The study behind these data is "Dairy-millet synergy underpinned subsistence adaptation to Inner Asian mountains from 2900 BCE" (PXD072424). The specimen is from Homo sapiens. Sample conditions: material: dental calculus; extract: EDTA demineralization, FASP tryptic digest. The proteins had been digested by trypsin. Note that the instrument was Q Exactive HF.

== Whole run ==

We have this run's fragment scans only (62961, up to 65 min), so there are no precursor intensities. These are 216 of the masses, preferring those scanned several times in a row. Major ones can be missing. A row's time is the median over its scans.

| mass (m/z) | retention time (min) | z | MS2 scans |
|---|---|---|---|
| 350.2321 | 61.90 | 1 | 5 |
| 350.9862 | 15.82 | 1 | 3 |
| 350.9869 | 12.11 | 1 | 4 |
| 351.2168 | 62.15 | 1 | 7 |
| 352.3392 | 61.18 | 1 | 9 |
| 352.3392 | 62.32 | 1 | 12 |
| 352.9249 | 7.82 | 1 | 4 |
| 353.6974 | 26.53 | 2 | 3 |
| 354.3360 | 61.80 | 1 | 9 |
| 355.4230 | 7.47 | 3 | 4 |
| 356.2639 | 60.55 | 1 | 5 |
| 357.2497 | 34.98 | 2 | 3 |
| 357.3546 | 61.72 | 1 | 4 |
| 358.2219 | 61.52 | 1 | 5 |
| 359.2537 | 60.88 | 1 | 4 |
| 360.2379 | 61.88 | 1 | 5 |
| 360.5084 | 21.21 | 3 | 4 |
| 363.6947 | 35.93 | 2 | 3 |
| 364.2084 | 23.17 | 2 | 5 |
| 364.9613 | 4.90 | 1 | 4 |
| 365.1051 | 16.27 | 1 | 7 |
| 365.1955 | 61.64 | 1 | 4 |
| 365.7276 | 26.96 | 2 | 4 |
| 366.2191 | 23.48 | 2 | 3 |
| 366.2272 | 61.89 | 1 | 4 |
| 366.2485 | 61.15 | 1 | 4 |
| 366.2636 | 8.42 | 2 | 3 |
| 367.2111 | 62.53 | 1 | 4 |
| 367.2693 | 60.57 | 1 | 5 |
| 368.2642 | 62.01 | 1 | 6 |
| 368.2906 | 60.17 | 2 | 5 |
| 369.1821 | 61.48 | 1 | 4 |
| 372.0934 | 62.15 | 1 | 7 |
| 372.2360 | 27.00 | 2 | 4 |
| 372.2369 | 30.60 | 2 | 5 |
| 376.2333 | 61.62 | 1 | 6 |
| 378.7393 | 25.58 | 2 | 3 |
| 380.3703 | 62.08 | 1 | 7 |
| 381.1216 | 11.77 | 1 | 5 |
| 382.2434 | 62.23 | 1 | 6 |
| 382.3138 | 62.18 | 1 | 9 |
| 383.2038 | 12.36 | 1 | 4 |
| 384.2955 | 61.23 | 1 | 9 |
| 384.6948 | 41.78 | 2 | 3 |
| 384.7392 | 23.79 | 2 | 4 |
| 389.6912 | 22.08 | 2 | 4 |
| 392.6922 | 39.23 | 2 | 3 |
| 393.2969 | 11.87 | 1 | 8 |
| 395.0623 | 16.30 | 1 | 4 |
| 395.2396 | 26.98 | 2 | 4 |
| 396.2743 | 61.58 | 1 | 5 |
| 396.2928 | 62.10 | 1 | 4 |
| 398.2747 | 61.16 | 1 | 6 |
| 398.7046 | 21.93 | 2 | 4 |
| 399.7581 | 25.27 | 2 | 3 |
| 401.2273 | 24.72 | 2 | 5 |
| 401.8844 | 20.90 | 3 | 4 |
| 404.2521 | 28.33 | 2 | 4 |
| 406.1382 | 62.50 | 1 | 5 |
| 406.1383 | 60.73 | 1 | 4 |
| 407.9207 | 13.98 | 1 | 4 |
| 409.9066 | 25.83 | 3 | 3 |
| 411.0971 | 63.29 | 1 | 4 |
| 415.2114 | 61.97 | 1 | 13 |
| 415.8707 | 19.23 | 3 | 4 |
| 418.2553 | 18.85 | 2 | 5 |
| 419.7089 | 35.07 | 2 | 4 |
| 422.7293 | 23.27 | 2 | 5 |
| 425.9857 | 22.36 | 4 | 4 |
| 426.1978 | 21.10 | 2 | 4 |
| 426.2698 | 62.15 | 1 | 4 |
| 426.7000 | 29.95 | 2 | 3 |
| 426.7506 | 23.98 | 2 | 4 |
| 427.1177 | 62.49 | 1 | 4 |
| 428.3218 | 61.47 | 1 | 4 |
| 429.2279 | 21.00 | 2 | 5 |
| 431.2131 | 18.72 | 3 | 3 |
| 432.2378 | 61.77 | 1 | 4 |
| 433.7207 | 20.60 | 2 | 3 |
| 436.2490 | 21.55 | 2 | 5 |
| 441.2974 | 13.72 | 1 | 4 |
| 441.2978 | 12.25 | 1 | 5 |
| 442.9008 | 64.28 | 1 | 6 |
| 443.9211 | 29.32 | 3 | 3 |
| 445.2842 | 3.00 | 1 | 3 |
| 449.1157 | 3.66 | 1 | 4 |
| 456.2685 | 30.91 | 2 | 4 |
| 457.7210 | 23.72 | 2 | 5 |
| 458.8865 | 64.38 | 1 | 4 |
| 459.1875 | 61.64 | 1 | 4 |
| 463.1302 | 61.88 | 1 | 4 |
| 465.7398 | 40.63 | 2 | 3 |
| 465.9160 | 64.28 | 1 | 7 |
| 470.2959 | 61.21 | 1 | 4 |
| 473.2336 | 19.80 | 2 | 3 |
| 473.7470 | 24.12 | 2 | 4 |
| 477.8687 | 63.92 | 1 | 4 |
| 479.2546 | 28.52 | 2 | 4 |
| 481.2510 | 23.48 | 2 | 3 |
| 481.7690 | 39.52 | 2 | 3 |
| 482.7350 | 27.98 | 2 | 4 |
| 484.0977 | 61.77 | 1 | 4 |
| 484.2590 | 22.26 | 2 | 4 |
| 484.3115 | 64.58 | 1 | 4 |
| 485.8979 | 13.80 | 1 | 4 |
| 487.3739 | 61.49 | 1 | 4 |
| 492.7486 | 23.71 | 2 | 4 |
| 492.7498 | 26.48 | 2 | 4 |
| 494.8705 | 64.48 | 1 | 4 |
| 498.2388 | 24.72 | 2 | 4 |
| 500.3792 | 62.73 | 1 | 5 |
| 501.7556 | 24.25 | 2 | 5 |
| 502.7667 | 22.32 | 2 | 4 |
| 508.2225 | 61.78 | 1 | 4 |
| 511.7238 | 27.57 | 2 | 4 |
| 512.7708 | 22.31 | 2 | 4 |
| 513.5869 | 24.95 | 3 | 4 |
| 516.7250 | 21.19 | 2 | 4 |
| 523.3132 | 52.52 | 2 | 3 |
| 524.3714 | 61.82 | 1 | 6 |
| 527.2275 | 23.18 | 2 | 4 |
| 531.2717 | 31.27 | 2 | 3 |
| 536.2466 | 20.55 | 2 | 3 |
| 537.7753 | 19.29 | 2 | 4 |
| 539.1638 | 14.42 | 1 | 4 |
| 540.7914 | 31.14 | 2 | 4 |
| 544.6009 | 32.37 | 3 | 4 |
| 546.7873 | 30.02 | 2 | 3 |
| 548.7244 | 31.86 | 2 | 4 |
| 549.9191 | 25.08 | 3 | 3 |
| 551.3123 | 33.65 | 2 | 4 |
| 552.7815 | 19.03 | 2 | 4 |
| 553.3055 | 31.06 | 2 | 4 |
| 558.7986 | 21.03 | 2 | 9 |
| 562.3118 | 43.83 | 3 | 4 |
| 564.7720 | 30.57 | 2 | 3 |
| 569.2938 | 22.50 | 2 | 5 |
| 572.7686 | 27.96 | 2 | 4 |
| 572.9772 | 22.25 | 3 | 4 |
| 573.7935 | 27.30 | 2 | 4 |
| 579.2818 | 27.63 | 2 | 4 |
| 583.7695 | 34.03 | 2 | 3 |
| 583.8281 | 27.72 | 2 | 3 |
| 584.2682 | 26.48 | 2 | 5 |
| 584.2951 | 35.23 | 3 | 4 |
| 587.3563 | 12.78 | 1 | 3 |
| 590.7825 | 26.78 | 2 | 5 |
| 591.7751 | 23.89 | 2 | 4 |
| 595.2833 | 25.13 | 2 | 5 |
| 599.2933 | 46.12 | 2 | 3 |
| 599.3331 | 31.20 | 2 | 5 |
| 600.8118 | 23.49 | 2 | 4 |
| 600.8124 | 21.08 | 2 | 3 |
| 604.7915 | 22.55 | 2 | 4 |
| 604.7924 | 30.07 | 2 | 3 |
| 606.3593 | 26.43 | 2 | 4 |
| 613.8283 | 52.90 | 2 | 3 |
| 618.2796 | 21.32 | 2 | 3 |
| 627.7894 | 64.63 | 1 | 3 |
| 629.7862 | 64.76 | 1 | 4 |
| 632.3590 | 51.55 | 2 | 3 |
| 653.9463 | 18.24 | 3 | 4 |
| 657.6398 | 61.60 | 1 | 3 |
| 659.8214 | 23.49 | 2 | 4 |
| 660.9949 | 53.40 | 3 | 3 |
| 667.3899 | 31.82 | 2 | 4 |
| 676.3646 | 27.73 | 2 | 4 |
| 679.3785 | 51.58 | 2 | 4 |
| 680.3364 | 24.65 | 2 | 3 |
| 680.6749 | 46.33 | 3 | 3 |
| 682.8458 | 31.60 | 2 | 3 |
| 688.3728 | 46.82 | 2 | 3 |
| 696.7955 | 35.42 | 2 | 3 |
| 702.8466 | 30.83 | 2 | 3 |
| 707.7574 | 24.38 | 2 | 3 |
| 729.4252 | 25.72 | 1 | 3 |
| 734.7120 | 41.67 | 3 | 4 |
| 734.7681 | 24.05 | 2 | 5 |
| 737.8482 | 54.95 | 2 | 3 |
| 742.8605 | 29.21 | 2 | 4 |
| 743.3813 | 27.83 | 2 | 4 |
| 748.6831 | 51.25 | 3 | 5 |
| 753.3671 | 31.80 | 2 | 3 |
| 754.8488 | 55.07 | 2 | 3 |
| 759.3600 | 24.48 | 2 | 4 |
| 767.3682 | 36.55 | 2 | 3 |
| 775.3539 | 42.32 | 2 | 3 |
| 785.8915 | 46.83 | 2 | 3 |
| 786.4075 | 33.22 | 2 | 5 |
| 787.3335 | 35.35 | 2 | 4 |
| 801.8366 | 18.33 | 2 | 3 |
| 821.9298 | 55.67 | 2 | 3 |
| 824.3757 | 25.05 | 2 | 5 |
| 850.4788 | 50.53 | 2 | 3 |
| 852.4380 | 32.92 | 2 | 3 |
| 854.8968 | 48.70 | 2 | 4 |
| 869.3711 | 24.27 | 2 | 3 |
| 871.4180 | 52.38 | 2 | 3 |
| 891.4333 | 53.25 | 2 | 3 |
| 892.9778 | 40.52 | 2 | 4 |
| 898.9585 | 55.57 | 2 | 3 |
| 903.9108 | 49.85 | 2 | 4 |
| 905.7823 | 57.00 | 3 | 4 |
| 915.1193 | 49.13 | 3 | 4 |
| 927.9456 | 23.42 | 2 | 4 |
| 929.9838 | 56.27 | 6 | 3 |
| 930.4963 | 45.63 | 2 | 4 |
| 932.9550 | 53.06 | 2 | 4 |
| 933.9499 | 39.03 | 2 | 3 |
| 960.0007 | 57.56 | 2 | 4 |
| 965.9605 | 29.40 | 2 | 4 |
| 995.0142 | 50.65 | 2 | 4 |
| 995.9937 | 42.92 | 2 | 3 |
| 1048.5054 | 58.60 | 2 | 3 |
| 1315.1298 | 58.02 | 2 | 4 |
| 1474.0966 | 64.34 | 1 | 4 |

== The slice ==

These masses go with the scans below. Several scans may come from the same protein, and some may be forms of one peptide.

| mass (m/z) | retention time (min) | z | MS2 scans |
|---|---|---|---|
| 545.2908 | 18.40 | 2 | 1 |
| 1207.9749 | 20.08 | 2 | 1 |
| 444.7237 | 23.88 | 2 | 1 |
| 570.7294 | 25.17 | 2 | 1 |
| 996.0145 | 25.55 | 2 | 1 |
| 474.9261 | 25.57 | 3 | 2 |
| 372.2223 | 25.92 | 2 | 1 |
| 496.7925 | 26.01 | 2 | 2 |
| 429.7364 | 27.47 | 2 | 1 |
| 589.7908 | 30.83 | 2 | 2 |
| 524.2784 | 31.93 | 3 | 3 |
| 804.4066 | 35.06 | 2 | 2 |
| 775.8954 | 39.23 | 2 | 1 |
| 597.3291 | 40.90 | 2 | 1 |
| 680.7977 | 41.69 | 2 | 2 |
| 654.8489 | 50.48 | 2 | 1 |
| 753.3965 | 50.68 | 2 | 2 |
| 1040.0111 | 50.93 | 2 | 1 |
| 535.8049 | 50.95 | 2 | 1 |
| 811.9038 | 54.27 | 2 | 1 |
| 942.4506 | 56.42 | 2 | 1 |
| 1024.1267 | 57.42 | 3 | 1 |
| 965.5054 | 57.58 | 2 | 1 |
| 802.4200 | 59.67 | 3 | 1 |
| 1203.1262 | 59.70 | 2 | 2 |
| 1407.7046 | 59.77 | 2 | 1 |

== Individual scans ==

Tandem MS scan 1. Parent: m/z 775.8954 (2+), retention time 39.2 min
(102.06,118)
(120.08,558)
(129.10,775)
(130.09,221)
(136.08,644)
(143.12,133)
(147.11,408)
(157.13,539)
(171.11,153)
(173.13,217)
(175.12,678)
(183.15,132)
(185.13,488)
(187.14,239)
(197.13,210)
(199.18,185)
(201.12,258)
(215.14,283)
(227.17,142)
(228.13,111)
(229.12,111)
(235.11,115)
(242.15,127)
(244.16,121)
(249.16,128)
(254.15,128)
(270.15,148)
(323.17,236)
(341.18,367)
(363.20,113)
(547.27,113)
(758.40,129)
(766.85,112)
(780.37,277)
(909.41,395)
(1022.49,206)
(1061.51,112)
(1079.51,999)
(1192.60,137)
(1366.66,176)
Sequence: AISSIGLECQSVTSR
Reliability: 0.99
From: Resistin (RETN, Q9HD89)
Marked peaks:
1079.51: y10+
175.12: y1+
157.13: a2+
185.13: b2+
909.41: y8+
341.18: b4-H2O+
780.37: y7+
201.12: int(IS)
173.13: int(IS-CO)
1022.49: y9+
1366.66: y13+
171.11: int(IG)
1192.60: y11+
143.12: int(IG-CO)
254.15: b3-H2O+
244.16: a3+
102.06: immonium E
363.20: y3+

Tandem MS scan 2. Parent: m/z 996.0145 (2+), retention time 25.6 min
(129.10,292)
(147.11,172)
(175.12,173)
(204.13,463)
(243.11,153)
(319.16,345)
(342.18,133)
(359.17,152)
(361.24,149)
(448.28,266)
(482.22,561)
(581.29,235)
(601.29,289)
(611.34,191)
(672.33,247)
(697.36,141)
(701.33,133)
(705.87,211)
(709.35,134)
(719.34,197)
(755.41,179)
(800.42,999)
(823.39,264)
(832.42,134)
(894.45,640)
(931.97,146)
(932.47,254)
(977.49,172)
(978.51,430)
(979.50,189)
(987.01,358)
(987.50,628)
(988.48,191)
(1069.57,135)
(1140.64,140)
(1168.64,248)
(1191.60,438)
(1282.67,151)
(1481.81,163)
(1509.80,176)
Sequence: unknown

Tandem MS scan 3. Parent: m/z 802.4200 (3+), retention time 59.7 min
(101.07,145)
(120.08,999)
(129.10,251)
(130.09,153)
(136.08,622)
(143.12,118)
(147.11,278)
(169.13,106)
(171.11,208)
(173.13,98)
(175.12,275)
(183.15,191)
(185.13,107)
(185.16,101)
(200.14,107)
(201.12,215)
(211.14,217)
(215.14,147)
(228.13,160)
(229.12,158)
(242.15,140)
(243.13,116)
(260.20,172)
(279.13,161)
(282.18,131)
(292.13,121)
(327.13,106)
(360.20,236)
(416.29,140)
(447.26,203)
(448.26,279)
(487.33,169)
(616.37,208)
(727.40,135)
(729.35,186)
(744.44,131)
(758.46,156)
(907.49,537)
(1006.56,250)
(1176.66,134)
Sequence: LGLSDYFFNTAGLVYQEAGVLK
Reliability: 0.90
From: Bactericidal permeability-increasing protein (BPI, P17213)
Marked peaks:
120.08: immonium F
136.08: immonium Y
907.49: y8+
147.11: y1+
129.10: y1-H2O+
1006.56: y9+
201.12: int(LS)
171.11: b2+
616.37: y6+
260.20: y2+
487.33: y5+
228.13: int(AGV)
130.09: y1-NH3+
101.07: immonium Q
416.29: y4+
242.15: int(AGL)
727.40: y7-NH3+
1176.66: y11+
292.13: int(YQ)
143.12: a2+
173.13: int(LS-CO)

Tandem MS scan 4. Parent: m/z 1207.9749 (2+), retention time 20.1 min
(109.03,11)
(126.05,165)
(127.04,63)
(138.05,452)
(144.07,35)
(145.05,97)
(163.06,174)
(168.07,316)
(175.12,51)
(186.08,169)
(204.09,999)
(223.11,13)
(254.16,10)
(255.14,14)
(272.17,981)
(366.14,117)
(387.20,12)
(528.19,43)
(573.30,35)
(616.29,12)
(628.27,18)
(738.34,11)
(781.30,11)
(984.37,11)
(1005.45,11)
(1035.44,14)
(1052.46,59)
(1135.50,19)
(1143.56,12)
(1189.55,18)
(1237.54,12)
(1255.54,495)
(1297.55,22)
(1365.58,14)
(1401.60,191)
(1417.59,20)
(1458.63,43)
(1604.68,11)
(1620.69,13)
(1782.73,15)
Sequence: SYN[+1362.4808]DSVDPR
Reliability: 0.90
From: Myeloperoxidase (MPO, P05164)
Marked peaks:
204.09: oxonium HexNAc
272.17: y2+
1255.54: Y1+
138.05: oxonium HexNAc fragment
168.07: oxonium HexNAc-2H2O
1401.60: Y1+Fuc+
186.08: oxonium HexNAc-H2O
366.14: oxonium HexHexNAc
1052.46: Y0+
175.12: y1+
1458.63: Y2+
528.19: oxonium Hex2HexNAc
144.07: oxonium HexNAc fragment
573.30: y5+
628.27: Y1++
1782.73: Y4+
255.14: y2-NH3+
223.11: a2+
387.20: y3+
781.30: b7+
1604.68: Y2+Fuc+
254.16: y2-H2O+

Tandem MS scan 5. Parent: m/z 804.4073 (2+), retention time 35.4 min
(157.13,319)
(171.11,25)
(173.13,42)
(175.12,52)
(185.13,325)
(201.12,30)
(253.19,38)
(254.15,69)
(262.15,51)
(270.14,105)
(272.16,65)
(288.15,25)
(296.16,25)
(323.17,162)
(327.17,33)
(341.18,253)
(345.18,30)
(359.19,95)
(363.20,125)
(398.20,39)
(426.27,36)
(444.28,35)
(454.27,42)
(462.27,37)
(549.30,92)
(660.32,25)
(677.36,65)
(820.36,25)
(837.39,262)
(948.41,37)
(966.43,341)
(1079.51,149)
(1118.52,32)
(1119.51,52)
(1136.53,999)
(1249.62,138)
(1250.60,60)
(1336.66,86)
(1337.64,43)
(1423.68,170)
Relative to scan 1, the neutral mass is about 57.02 Da heavier. Recurring here: scan 1's b2+, y1+ and y3+. Shifted by that mass: scan 1's y7+ to 837.39, y8+ to 966.43, y9+ to 1079.51, y10+ to 1136.53, y11+ to 1249.62.
Sequence: AISSIGLEC[+57.0215]QSVTSR
Reliability: 0.99
From: Resistin (RETN, Q9HD89)
Marked peaks:
1136.53: y10+
966.43: y8+
185.13: b2+
157.13: a2+
837.39: y7+
341.18: b4-H2O+
1423.68: y13+
1079.51: y9+
1249.62: y11+
363.20: y3+
270.14: int(ISS-H2O)
359.19: b4+
549.30: y5+
1336.66: y12+
254.15: b3-H2O+
272.16: b3+
677.36: y6+
175.12: y1+
1119.51: y10-NH3+
262.15: y2+
173.13: int(IS-CO)
454.27: b5-H2O+
948.41: y8-H2O+
462.27: y4+
1118.52: y10-H2O+
345.18: int(SSIG)
201.12: int(IS)
288.15: int(ISS)
820.36: y7-NH3+
171.11: int(IG)
660.32: y6-NH3+

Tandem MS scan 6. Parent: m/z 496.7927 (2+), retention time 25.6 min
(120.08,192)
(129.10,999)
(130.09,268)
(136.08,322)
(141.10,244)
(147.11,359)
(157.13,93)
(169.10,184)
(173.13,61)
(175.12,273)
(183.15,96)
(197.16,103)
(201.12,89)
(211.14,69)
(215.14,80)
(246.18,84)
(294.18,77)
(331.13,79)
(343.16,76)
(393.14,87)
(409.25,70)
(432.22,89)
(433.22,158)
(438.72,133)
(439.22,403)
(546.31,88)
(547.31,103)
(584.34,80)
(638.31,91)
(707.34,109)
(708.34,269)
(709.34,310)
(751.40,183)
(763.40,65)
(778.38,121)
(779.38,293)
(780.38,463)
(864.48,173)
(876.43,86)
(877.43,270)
Sequence: KLINDYVK
Reliability: 0.99
From: Alpha-1-antichymotrypsin (SERPINA3, P01011)
Marked peaks:
129.10: y1-H2O+
147.11: y1+
136.08: immonium Y
130.09: y1-NH3+
751.40: y6+
864.48: y7+
638.31: y5+
393.14: int(NDY)
246.18: y2+
584.34: b5+
343.16: int(IND)
409.25: y3+

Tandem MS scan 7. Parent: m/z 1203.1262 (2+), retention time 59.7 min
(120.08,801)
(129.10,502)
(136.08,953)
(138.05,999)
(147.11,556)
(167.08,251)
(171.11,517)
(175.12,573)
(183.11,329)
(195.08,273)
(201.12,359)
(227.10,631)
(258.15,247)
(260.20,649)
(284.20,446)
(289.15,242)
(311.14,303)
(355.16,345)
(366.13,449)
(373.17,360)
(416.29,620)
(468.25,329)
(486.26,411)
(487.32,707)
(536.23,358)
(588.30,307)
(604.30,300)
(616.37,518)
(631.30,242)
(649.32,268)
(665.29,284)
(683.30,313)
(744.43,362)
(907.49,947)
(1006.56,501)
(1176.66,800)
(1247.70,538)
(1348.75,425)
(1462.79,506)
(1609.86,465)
The same neutral mass as scan 3, at another charge and at about the same time. Recurring here: scan 3's y1+, y2+, y4+, y5+, y6+, y8+, y9+ and y11+.
Sequence: LGLSDYFFNTAGLVYQEAGVLK
Reliability: 0.99
From: Bactericidal permeability-increasing protein (BPI, P17213)
Marked peaks:
136.08: immonium Y
907.49: y8+
120.08: immonium F
1176.66: y11+
487.32: y5+
260.20: y2+
416.29: y4+
147.11: y1+
1247.70: y12+
616.37: y6+
171.11: b2+
1462.79: y14+
129.10: y1-H2O+
1006.56: y9+
1609.86: y15+
366.13: int(SDY)
284.20: b3+
1348.75: y13+
486.26: b5+
744.43: y7+
373.17: int(GLSD)
201.12: int(LS)
183.11: int(LS-H2O)
311.14: int(YF)
649.32: b6+
258.15: int(GLS)

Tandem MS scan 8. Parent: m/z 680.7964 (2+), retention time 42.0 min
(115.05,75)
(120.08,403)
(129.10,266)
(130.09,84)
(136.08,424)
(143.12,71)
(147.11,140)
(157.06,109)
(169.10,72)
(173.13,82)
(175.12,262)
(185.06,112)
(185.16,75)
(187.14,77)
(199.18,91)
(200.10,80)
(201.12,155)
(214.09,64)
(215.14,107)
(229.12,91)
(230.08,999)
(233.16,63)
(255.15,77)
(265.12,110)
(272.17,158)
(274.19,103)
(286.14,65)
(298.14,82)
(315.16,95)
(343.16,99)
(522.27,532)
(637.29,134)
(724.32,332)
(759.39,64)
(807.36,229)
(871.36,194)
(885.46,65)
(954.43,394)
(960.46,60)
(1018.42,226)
Sequence: NN[+0.9840]IFM[+15.9949]SN[+0.9840]SYPR
Reliability: 0.75
Also possible: N[+0.9840]NIFM[+15.9949]SN[+0.9840]SYPR [0.20]
The peaks do not settle the modification site.
From: Myeloperoxidase (MPO, P05164)
Marked peaks (best match):
230.08: b2+
522.27: y4+
136.08: immonium Y
120.08: immonium F
954.43: y8-CH4SO+
724.32: y6+
175.12: y1+
807.36: y7-CH4SO+
1018.42: y8+
871.36: y7+
272.17: y2+
201.12: int(N[+0.9840]I-CO)
637.29: y5+
343.16: b3+
315.16: a3+
229.12: int(N[+0.9840]I)
255.15: y2-NH3+

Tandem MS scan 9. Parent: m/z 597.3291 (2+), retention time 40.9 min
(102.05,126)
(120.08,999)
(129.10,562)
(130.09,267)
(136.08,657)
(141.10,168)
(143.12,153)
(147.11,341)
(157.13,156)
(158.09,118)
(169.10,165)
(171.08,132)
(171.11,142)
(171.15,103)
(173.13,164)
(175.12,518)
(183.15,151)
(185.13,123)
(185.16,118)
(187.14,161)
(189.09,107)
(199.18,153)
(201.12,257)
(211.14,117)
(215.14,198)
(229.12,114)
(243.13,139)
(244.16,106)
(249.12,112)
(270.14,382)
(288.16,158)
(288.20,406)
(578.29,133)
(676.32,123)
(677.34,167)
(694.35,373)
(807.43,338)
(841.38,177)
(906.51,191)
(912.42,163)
Sequence: STVVLGAYDLR
Reliability: 0.99
From: Azurocidin (AZU1, P20160)
Marked peaks:
136.08: immonium Y
175.12: y1+
288.20: y2+
270.14: b3-H2O+
694.35: y6+
807.43: y7+
906.51: y8+
677.34: y6-NH3+
288.16: b3+
171.08: b2-H2O+
158.09: y1-NH3+
189.09: b2+

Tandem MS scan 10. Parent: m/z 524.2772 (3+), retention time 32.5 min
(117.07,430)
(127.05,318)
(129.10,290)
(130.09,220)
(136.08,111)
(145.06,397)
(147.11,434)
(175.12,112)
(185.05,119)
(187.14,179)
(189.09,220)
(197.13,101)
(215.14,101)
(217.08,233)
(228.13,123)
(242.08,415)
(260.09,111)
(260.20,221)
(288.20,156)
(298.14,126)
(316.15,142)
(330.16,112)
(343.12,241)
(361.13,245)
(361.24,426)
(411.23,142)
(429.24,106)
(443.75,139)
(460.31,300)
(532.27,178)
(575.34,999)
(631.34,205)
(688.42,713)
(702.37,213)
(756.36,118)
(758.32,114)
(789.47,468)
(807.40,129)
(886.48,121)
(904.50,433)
Sequence: LNRQN[+0.9840]Q[+0.9840]IAVDEIR
Reliability: 0.30
Also possible: LNRQ[+0.9840]N[+0.9840]QIAVDEIR [0.20]; LNRQ[+0.9840]NQ[+0.9840]IAVDEIR [0.20]
The peaks do not settle the modification site.
From: Myeloperoxidase (MPO, P05164), if the peptide is right
Marked peaks (best match):
702.37: y6+
631.34: y5+
532.27: y4+
288.20: y2+
228.13: b2+
756.36: b6+
175.12: y1+

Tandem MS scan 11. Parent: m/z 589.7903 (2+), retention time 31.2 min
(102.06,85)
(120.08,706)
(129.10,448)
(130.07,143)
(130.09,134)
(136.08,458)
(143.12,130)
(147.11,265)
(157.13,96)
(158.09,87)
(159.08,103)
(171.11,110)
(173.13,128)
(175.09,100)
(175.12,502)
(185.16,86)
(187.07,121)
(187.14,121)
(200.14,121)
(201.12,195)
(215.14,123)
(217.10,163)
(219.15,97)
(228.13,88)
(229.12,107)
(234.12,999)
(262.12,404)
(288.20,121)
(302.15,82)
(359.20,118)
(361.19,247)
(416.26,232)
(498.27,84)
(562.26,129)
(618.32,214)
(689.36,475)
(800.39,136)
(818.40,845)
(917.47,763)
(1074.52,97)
Sequence: NFVEASDQIR
Reliability: 0.99
From: Serpin B10 (SERPINB10, P48595)
Marked peaks:
234.12: a2+
818.40: y7+
917.47: y8+
120.08: immonium F
175.12: y1+
689.36: y6+
262.12: b2+
361.19: b3+
416.26: y3+
618.32: y5+
201.12: int(VE-CO)
800.39: y7-H2O+
288.20: y2+
229.12: int(VE)
159.08: int(AS)
158.09: y1-NH3+
102.06: immonium E

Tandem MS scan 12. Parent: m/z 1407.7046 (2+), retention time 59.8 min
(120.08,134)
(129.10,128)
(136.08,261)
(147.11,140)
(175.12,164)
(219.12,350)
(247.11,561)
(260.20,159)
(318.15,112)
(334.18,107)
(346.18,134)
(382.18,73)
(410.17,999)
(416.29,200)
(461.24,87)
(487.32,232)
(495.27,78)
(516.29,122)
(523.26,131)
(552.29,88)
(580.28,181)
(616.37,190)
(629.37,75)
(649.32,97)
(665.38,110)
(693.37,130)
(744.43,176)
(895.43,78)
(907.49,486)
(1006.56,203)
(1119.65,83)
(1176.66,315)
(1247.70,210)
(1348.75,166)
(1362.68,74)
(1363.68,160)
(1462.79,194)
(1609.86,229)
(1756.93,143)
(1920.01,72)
Relative to scan 3, the neutral mass is about 409.16 Da heavier. Shared peaks include that scan's y1+, y2+, y4+, y5+, y6+, y8+, y9+ and y11+. Moved by the same mass: that scan's b2+ to 580.28 (b5+ here).
Sequence: M[+15.9949]VYLGLSDYFFNTAGLVYQEAGVLK
Reliability: 0.99
From: Bactericidal permeability-increasing protein (BPI, P17213)
Marked peaks:
410.17: b3+
247.11: b2+
907.49: y8+
219.12: a2+
1176.66: y11+
136.08: immonium Y
487.32: y5+
1609.86: y15+
1247.70: y12+
1006.56: y9+
416.29: y4+
1462.79: y14+
616.37: y6+
580.28: b5+
744.43: y7+
1348.75: y13+
260.20: y2+
1756.93: y16+
147.11: y1+
120.08: immonium F
346.18: b3-CH4SO+
523.26: b4+
693.37: b6+
129.10: y1-H2O+
516.29: b5-CH4SO+
334.18: int(YLG)
552.29: a5+
1119.65: y10+
495.27: a4+
895.43: b8+
382.18: a3+
1920.01: y17+

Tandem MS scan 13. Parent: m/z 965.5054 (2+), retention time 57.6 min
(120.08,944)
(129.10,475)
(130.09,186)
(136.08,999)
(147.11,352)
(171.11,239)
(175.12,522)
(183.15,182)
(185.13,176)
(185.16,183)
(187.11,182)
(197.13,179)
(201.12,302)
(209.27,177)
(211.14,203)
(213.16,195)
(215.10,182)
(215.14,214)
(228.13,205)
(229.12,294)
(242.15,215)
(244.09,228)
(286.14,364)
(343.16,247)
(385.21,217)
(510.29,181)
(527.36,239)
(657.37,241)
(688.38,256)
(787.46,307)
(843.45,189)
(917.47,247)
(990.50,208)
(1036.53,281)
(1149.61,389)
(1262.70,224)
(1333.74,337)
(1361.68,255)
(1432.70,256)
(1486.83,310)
Sequence: VDLGLASANVDFAFSLYK
Reliability: 0.90
From: Alpha-1-antichymotrypsin (SERPINA3, P01011)
Marked peaks:
136.08: immonium Y
120.08: immonium F
129.10: y1-H2O+
286.14: int(DLG)
147.11: y1+
1432.70: y13+
1361.68: y12+
657.37: y5+
385.21: b4+
242.15: int(GLA)
990.50: y8+
130.09: y1-NH3+
187.11: a2+
215.10: b2+
510.29: y4+

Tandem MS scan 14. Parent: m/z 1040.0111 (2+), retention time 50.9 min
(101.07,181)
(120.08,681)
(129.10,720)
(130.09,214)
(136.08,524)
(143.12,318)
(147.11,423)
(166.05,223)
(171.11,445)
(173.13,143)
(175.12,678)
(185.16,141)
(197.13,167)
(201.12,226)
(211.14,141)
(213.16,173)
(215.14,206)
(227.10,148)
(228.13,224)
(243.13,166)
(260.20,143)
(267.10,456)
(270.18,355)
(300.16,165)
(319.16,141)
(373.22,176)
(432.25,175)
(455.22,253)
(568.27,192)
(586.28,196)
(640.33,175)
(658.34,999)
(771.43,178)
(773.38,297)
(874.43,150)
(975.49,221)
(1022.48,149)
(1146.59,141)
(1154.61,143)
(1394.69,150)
Sequence: VAEGTQVLELPFKGDDITM[+15.9949]
Reliability: 0.65
From: Antithrombin-III (SERPINC1, P01008), if the peptide is right
Marked peaks:
120.08: immonium F
267.10: y2+
171.11: b2+
143.12: a2+
166.05: y1+
586.28: b6+
568.27: b6-H2O+
101.07: immonium Q
373.22: int(PFK)
300.16: b3+
1394.69: y12+

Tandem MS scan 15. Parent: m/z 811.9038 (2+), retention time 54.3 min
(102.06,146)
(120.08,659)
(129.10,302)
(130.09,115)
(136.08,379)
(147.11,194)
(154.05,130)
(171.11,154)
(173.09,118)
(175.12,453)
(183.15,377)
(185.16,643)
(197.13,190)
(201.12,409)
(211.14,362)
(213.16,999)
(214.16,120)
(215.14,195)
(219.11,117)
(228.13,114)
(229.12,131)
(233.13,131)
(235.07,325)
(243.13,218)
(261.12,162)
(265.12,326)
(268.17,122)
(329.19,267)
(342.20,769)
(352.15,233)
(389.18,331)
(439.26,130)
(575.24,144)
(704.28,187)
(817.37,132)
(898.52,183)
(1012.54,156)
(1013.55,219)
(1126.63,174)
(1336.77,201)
Sequence: VLELPYQGEELSM[+15.9949]V
Reliability: 0.55
From: Leukocyte elastase inhibitor (SERPINB1, P30740), if the peptide is right
Marked peaks:
213.16: b2+
342.20: b3+
185.16: a2+
201.12: y2-CH4SO+
136.08: immonium Y
389.18: int(PYQ)
265.12: y2+
352.15: y3+
102.06: immonium E
575.24: int(PYQGE)

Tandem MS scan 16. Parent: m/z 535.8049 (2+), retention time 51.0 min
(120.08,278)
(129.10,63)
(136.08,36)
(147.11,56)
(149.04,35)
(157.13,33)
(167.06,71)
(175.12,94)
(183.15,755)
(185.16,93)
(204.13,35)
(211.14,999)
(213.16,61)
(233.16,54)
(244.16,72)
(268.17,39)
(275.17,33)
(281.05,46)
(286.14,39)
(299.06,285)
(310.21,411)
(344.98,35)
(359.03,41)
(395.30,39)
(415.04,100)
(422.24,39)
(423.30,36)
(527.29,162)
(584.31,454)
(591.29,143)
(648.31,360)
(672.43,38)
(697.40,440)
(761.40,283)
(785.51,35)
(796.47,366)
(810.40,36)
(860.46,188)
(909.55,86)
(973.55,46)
Sequence: PLVLGPTAM[+15.9949]R
Reliability: 0.95
From: Myeloperoxidase (MPO, P05164)
Marked peaks:
211.14: b2+
183.15: a2+
584.31: y6-CH4SO+
697.40: y7-CH4SO+
310.21: b3+
796.47: y8-CH4SO+
648.31: y6+
761.40: y7+
860.46: y8+
527.29: precursor-NH3++
591.29: y5+
175.12: y1+
185.16: int(LV-CO)
909.55: y9-CH4SO+
213.16: int(LV)
973.55: y9+
268.17: int(LGP)
395.30: a4+
423.30: b4+

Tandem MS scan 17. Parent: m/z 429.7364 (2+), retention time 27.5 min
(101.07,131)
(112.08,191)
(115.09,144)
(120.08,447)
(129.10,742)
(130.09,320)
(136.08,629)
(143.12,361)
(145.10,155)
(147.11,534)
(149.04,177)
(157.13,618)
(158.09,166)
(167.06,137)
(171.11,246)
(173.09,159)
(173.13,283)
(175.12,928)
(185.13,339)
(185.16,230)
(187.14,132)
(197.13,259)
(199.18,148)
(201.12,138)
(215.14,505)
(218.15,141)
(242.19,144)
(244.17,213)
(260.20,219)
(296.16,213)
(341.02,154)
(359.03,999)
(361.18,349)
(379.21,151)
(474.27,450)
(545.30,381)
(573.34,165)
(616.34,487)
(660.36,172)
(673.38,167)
Sequence: LEAAAQ[+0.9840]VR
Reliability: 0.95
From: Puromycin-sensitive aminopeptidase (NPEPPS, P55786) (or a close relative)
Marked peaks:
175.12: y1+
215.14: a2+
616.34: y6+
474.27: y4+
545.30: y5+
296.16: b3-H2O+
158.09: y1-NH3+

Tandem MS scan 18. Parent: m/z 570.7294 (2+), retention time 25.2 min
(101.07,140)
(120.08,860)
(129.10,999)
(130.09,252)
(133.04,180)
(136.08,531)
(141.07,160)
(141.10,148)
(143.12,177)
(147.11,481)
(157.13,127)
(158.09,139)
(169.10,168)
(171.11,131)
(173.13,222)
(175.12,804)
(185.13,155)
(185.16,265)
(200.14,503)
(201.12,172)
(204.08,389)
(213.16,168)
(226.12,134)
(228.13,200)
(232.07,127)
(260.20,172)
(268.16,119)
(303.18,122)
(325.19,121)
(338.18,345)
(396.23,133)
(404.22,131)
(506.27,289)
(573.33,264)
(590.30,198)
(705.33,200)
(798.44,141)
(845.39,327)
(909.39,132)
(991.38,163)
Sequence: C[+57.0215]AGM[+15.9949]DWTGAR
Reliability: 0.99
From: Resistin (RETN, Q9HD89)
Marked peaks:
175.12: y1+
204.08: a2+
845.39: y8-CH4SO+
705.33: y6+
590.30: y5+
133.04: a1+
158.09: y1-NH3+
909.39: y8+
404.22: y4+
232.07: b2+
303.18: y3+

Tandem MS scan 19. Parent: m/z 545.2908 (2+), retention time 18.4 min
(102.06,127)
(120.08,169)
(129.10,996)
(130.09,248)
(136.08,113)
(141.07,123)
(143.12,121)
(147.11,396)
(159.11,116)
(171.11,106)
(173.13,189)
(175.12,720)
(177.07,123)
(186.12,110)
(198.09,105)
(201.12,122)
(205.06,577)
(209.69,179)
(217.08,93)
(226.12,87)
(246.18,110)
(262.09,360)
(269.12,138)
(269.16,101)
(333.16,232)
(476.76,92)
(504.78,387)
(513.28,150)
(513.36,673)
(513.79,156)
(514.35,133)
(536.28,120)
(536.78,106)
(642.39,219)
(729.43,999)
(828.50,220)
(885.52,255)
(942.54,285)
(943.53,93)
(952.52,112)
Sequence: M[+15.9949]GGVSEPLKR
Reliability: 0.99
From: Myeloperoxidase (MPO, P05164)
Marked peaks:
729.43: y6+
175.12: y1+
513.36: y4+
205.06: b2+
262.09: b3+
942.54: y9+
885.52: y8+
828.50: y7+
642.39: y5+
102.06: immonium E
141.07: b2-CH4SO+
177.07: a2+
536.28: precursor-H2O++
536.78: precursor-NH3++
198.09: b3-CH4SO+
217.08: int(SE)

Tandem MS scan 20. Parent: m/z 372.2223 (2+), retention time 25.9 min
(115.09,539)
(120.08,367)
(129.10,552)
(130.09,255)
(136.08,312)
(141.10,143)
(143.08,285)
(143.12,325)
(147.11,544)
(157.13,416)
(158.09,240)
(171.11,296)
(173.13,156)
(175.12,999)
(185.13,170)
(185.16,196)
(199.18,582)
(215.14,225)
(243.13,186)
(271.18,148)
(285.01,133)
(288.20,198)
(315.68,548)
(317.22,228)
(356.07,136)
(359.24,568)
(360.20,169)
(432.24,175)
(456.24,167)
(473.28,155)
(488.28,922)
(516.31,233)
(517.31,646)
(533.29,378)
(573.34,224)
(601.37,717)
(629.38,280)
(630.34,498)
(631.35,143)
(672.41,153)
Sequence: AAIQ[+0.9840]ALR
Reliability: 0.30
Also possible: AALQ[+0.9840]AIR [0.30]; AALQ[+0.9840]ALR [0.30]; AAELALR [0.05]
From: Apolipoprotein B-100 (APOB, P04114) (or a close relative)
Marked peaks (best match):
175.12: y1+
488.28: y4+
601.37: y5+
359.24: y3+
115.09: a2+
143.08: b2+
158.09: y1-NH3+
288.20: y2+
456.24: b5+
271.18: y2-NH3+

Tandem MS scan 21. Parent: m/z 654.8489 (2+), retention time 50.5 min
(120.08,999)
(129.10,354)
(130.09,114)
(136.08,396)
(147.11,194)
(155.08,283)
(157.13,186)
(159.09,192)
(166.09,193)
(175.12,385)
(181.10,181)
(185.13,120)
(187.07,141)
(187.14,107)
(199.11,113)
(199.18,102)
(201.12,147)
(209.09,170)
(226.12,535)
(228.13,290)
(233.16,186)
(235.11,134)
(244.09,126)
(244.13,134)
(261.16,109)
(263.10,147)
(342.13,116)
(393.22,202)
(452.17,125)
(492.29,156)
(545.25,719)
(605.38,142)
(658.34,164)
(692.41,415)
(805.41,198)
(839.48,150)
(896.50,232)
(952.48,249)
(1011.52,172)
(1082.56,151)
Sequence: ATAIFFLPDEGK
Reliability: 0.99
From: Alpha-1-antitrypsin (SERPINA1, P01009)
Marked peaks:
120.08: immonium F
545.25: y5+
226.12: b3-H2O+
129.10: y1-H2O+
155.08: b2-H2O+
952.48: y8+
805.41: y7+
147.11: y1+
658.34: y6+
244.13: b3+
342.13: int(PDE)
130.09: y1-NH3+

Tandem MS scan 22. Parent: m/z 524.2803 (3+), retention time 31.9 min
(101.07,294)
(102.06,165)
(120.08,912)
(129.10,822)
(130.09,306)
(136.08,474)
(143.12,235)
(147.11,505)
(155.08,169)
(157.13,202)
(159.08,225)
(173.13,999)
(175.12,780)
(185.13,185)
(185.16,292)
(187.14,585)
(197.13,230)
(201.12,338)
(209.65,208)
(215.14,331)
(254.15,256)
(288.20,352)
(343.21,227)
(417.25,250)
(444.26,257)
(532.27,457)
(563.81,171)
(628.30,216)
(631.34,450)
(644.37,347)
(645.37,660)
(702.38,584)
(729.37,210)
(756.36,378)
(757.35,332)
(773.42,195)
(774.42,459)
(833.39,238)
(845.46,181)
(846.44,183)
Sequence: LN[+0.9840]RQN[+0.9840]QIAVDEIR
Reliability: 0.40
Also possible: LNRQ[+0.9840]N[+0.9840]QIAVDEIR [0.35]; LN[+0.9840]RQ[+0.9840]NQIAVDEIR [0.20]
The peaks do not settle the modification site.
From: Myeloperoxidase (MPO, P05164)
Marked peaks (best match):
175.12: y1+
702.38: y6+
532.27: y4+
631.34: y5+
756.36: b6+
288.20: y2+
201.12: a2+
101.07: immonium Q
417.25: y3+
628.30: b5+
729.37: y12++
102.06: immonium E

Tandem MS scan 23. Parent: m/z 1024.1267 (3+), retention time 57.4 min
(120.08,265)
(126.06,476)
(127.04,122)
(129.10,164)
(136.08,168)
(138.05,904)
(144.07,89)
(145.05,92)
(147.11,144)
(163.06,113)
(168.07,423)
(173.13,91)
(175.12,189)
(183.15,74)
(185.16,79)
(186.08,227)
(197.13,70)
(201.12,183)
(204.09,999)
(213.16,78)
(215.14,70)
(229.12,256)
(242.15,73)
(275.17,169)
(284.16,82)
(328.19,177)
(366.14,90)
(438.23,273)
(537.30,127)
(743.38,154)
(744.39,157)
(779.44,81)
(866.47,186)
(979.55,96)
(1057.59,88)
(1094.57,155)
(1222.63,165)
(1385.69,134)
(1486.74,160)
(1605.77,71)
Sequence: none found

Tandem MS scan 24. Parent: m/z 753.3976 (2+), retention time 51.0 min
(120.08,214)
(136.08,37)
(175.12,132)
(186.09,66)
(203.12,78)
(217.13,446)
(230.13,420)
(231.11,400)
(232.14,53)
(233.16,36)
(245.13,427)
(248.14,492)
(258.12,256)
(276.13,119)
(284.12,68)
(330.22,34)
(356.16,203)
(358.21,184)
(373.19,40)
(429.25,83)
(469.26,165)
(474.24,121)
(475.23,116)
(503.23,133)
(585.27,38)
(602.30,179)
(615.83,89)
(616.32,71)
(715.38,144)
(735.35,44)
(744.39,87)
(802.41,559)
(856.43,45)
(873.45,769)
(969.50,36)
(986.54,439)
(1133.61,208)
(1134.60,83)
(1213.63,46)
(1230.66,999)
Sequence: QFPFLASIQNQGR
Reliability: 0.99
From: Azurocidin (AZU1, P20160)
Marked peaks:
1230.66: y11+
873.45: y8+
802.41: y7+
248.14: a2+
217.13: int(FP-CO)
986.54: y9+
245.13: int(FP)
258.12: b2-H2O+
120.08: immonium F
1133.61: y10+
356.16: b3-NH3+
358.21: int(PFL)
602.30: y5+
715.38: y6+
503.23: b4-NH3+
175.12: y1+
474.24: y4+
276.13: b2+
615.83: y11++
744.39: precursor-H2O++
429.25: int(PFLA)
232.14: y2+
1213.63: y11-NH3+
856.43: y8-NH3+
373.19: b3+
585.27: y5-NH3+

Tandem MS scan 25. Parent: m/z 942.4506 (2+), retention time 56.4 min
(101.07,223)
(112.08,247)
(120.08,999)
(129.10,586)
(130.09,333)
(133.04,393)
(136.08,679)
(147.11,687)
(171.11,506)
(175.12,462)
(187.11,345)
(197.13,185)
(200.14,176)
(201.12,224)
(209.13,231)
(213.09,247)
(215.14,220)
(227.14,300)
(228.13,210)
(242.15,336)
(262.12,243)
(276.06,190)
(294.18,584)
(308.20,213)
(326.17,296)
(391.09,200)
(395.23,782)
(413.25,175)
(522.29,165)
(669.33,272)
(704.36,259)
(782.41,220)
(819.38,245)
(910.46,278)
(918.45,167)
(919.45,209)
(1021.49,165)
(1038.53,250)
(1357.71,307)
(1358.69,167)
Sequence: LGAC[+57.0215]N[+0.9840]DTLQQLM[+15.9949]EVFK
Reliability: 0.65
Also possible: LGAC[+57.0215]NDTLQQLM[+15.9949]EVFK selected as M+1 [0.25]
Either deamidation, or the instrument picked a heavier isotope.
From: Antithrombin-III (SERPINC1, P01008)
Marked peaks (best match):
120.08: immonium F
147.11: y1+
129.10: y1-H2O+
294.18: y2+
171.11: b2+
133.04: immonium C(cam)
242.15: b3+
130.09: y1-NH3+
910.46: y7+
669.33: y5+
1038.53: y8+
101.07: immonium Q
782.41: y6+
391.09: int(C[+57.0215]N[+0.9840]D)
1021.49: y8-NH3+
522.29: y4+

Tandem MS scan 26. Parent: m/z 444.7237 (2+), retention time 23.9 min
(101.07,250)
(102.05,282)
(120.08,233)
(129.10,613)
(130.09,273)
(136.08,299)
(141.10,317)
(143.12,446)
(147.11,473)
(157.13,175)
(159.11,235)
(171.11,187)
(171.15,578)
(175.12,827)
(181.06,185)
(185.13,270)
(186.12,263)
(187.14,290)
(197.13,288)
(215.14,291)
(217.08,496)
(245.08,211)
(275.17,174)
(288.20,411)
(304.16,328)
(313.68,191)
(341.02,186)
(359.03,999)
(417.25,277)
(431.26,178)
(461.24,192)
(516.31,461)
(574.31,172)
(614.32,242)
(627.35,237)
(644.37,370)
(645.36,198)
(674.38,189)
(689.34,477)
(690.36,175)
Sequence: N[+0.9840]EQVEIR
Reliability: 0.98
From: Complement C3 (C3, P01024)
Marked peaks:
175.12: y1+
217.08: a2+
516.31: y4+
288.20: y2+
644.37: y5+
102.05: immonium E
417.25: y3+
101.07: immonium Q
627.35: y5-NH3+
245.08: b2+
313.68: y5-H2O++

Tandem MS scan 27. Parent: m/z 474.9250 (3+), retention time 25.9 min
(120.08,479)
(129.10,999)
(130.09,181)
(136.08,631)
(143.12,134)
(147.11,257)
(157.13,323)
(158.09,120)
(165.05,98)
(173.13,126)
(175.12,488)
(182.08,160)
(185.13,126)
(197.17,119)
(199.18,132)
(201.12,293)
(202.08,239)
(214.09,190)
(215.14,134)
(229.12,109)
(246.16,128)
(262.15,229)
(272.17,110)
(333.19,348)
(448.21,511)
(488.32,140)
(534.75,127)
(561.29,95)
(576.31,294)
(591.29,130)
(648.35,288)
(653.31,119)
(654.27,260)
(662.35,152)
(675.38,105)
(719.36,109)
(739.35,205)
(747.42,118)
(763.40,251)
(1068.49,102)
Sequence: KLIN[+0.9840]DYVKN[+0.9840]GTR
Reliability: 0.95
From: Alpha-1-antichymotrypsin (SERPINA3, P01011)
Marked peaks:
136.08: immonium Y
448.21: y4+
175.12: y1+
333.19: y3+
576.31: y5+
591.29: y10++
534.75: y9++
158.09: y1-NH3+
675.38: y6+
1068.49: y9+

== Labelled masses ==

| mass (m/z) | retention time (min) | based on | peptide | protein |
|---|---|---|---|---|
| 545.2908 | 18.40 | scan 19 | M[+15.9949]GGVSEPLKR | MPO |
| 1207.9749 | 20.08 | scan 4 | SYN[+1362.4808]DSVDPR | MPO |
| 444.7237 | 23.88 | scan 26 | N[+0.9840]EQVEIR | C3 |
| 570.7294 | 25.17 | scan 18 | C[+57.0215]AGM[+15.9949]DWTGAR | RETN |
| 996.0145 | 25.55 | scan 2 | no label | - |
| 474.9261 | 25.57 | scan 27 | KLIN[+0.9840]DYVKN[+0.9840]GTR | SERPINA3 |
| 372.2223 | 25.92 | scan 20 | AAIQ[+0.9840]ALR (I or L uncertain) | APOB (or a close relative) |
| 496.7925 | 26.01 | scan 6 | KLINDYVK | SERPINA3 |
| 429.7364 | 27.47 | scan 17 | LEAAAQ[+0.9840]VR | NPEPPS (or a close relative) |
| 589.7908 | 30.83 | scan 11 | NFVEASDQIR | SERPINB10 |
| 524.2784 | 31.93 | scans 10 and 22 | LN[+0.9840]RQN[+0.9840]QIAVDEIR (site uncertain) | MPO |
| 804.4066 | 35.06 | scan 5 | AISSIGLEC[+57.0215]QSVTSR | RETN |
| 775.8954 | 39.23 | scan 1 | AISSIGLECQSVTSR | RETN |
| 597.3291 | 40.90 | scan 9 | STVVLGAYDLR | AZU1 |
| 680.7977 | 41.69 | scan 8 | NN[+0.9840]IFM[+15.9949]SN[+0.9840]SYPR (site uncertain) | MPO |
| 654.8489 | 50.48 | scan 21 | ATAIFFLPDEGK | SERPINA1 |
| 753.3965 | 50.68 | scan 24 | QFPFLASIQNQGR | AZU1 |
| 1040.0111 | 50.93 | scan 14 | VAEGTQVLELPFKGDDITM[+15.9949] (uncertain) | SERPINC1, if the peptide is right |
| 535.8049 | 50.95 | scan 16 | PLVLGPTAM[+15.9949]R | MPO |
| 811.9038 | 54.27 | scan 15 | VLELPYQGEELSM[+15.9949]V (uncertain) | SERPINB1, if the peptide is right |
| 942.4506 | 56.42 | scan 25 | LGAC[+57.0215]N[+0.9840]DTLQQLM[+15.9949]EVFK (uncertain) | SERPINC1 |
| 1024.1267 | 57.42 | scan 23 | no label | - |
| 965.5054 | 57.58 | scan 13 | VDLGLASANVDFAFSLYK | SERPINA3 |
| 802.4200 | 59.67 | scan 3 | LGLSDYFFNTAGLVYQEAGVLK | BPI |
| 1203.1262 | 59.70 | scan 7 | LGLSDYFFNTAGLVYQEAGVLK | BPI |
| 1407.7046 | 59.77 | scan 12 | M[+15.9949]VYLGLSDYFFNTAGLVYQEAGVLK | BPI |

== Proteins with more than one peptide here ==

- Scans 1, 5 and 18: 2 peptides of Resistin (RETN, Q9HD89). These scans cover residues 43-57 and 93-102 of its 108 residues.
- Scans 3, 7 and 12: 2 peptides of Bactericidal permeability-increasing protein (BPI, P17213). These scans cover residues 284-308 of its 487 residues.
- Scans 4, 8, 16, 19 and 22: 5 peptides of Myeloperoxidase (MPO, P05164). These scans cover residues 464-473, 481-489, 557-569, 644-653 and 715-725 of its 745 residues. Scan 10 may belong here too.
- Scans 6, 13 and 27: 3 peptides of Alpha-1-antichymotrypsin (SERPINA3, P01011). These scans cover residues 45-62 and 178-189 of its 423 residues.
- Scans 9 and 24: 2 peptides of Azurocidin (AZU1, P20160). These scans cover residues 37-49 and 77-87 of its 251 residues.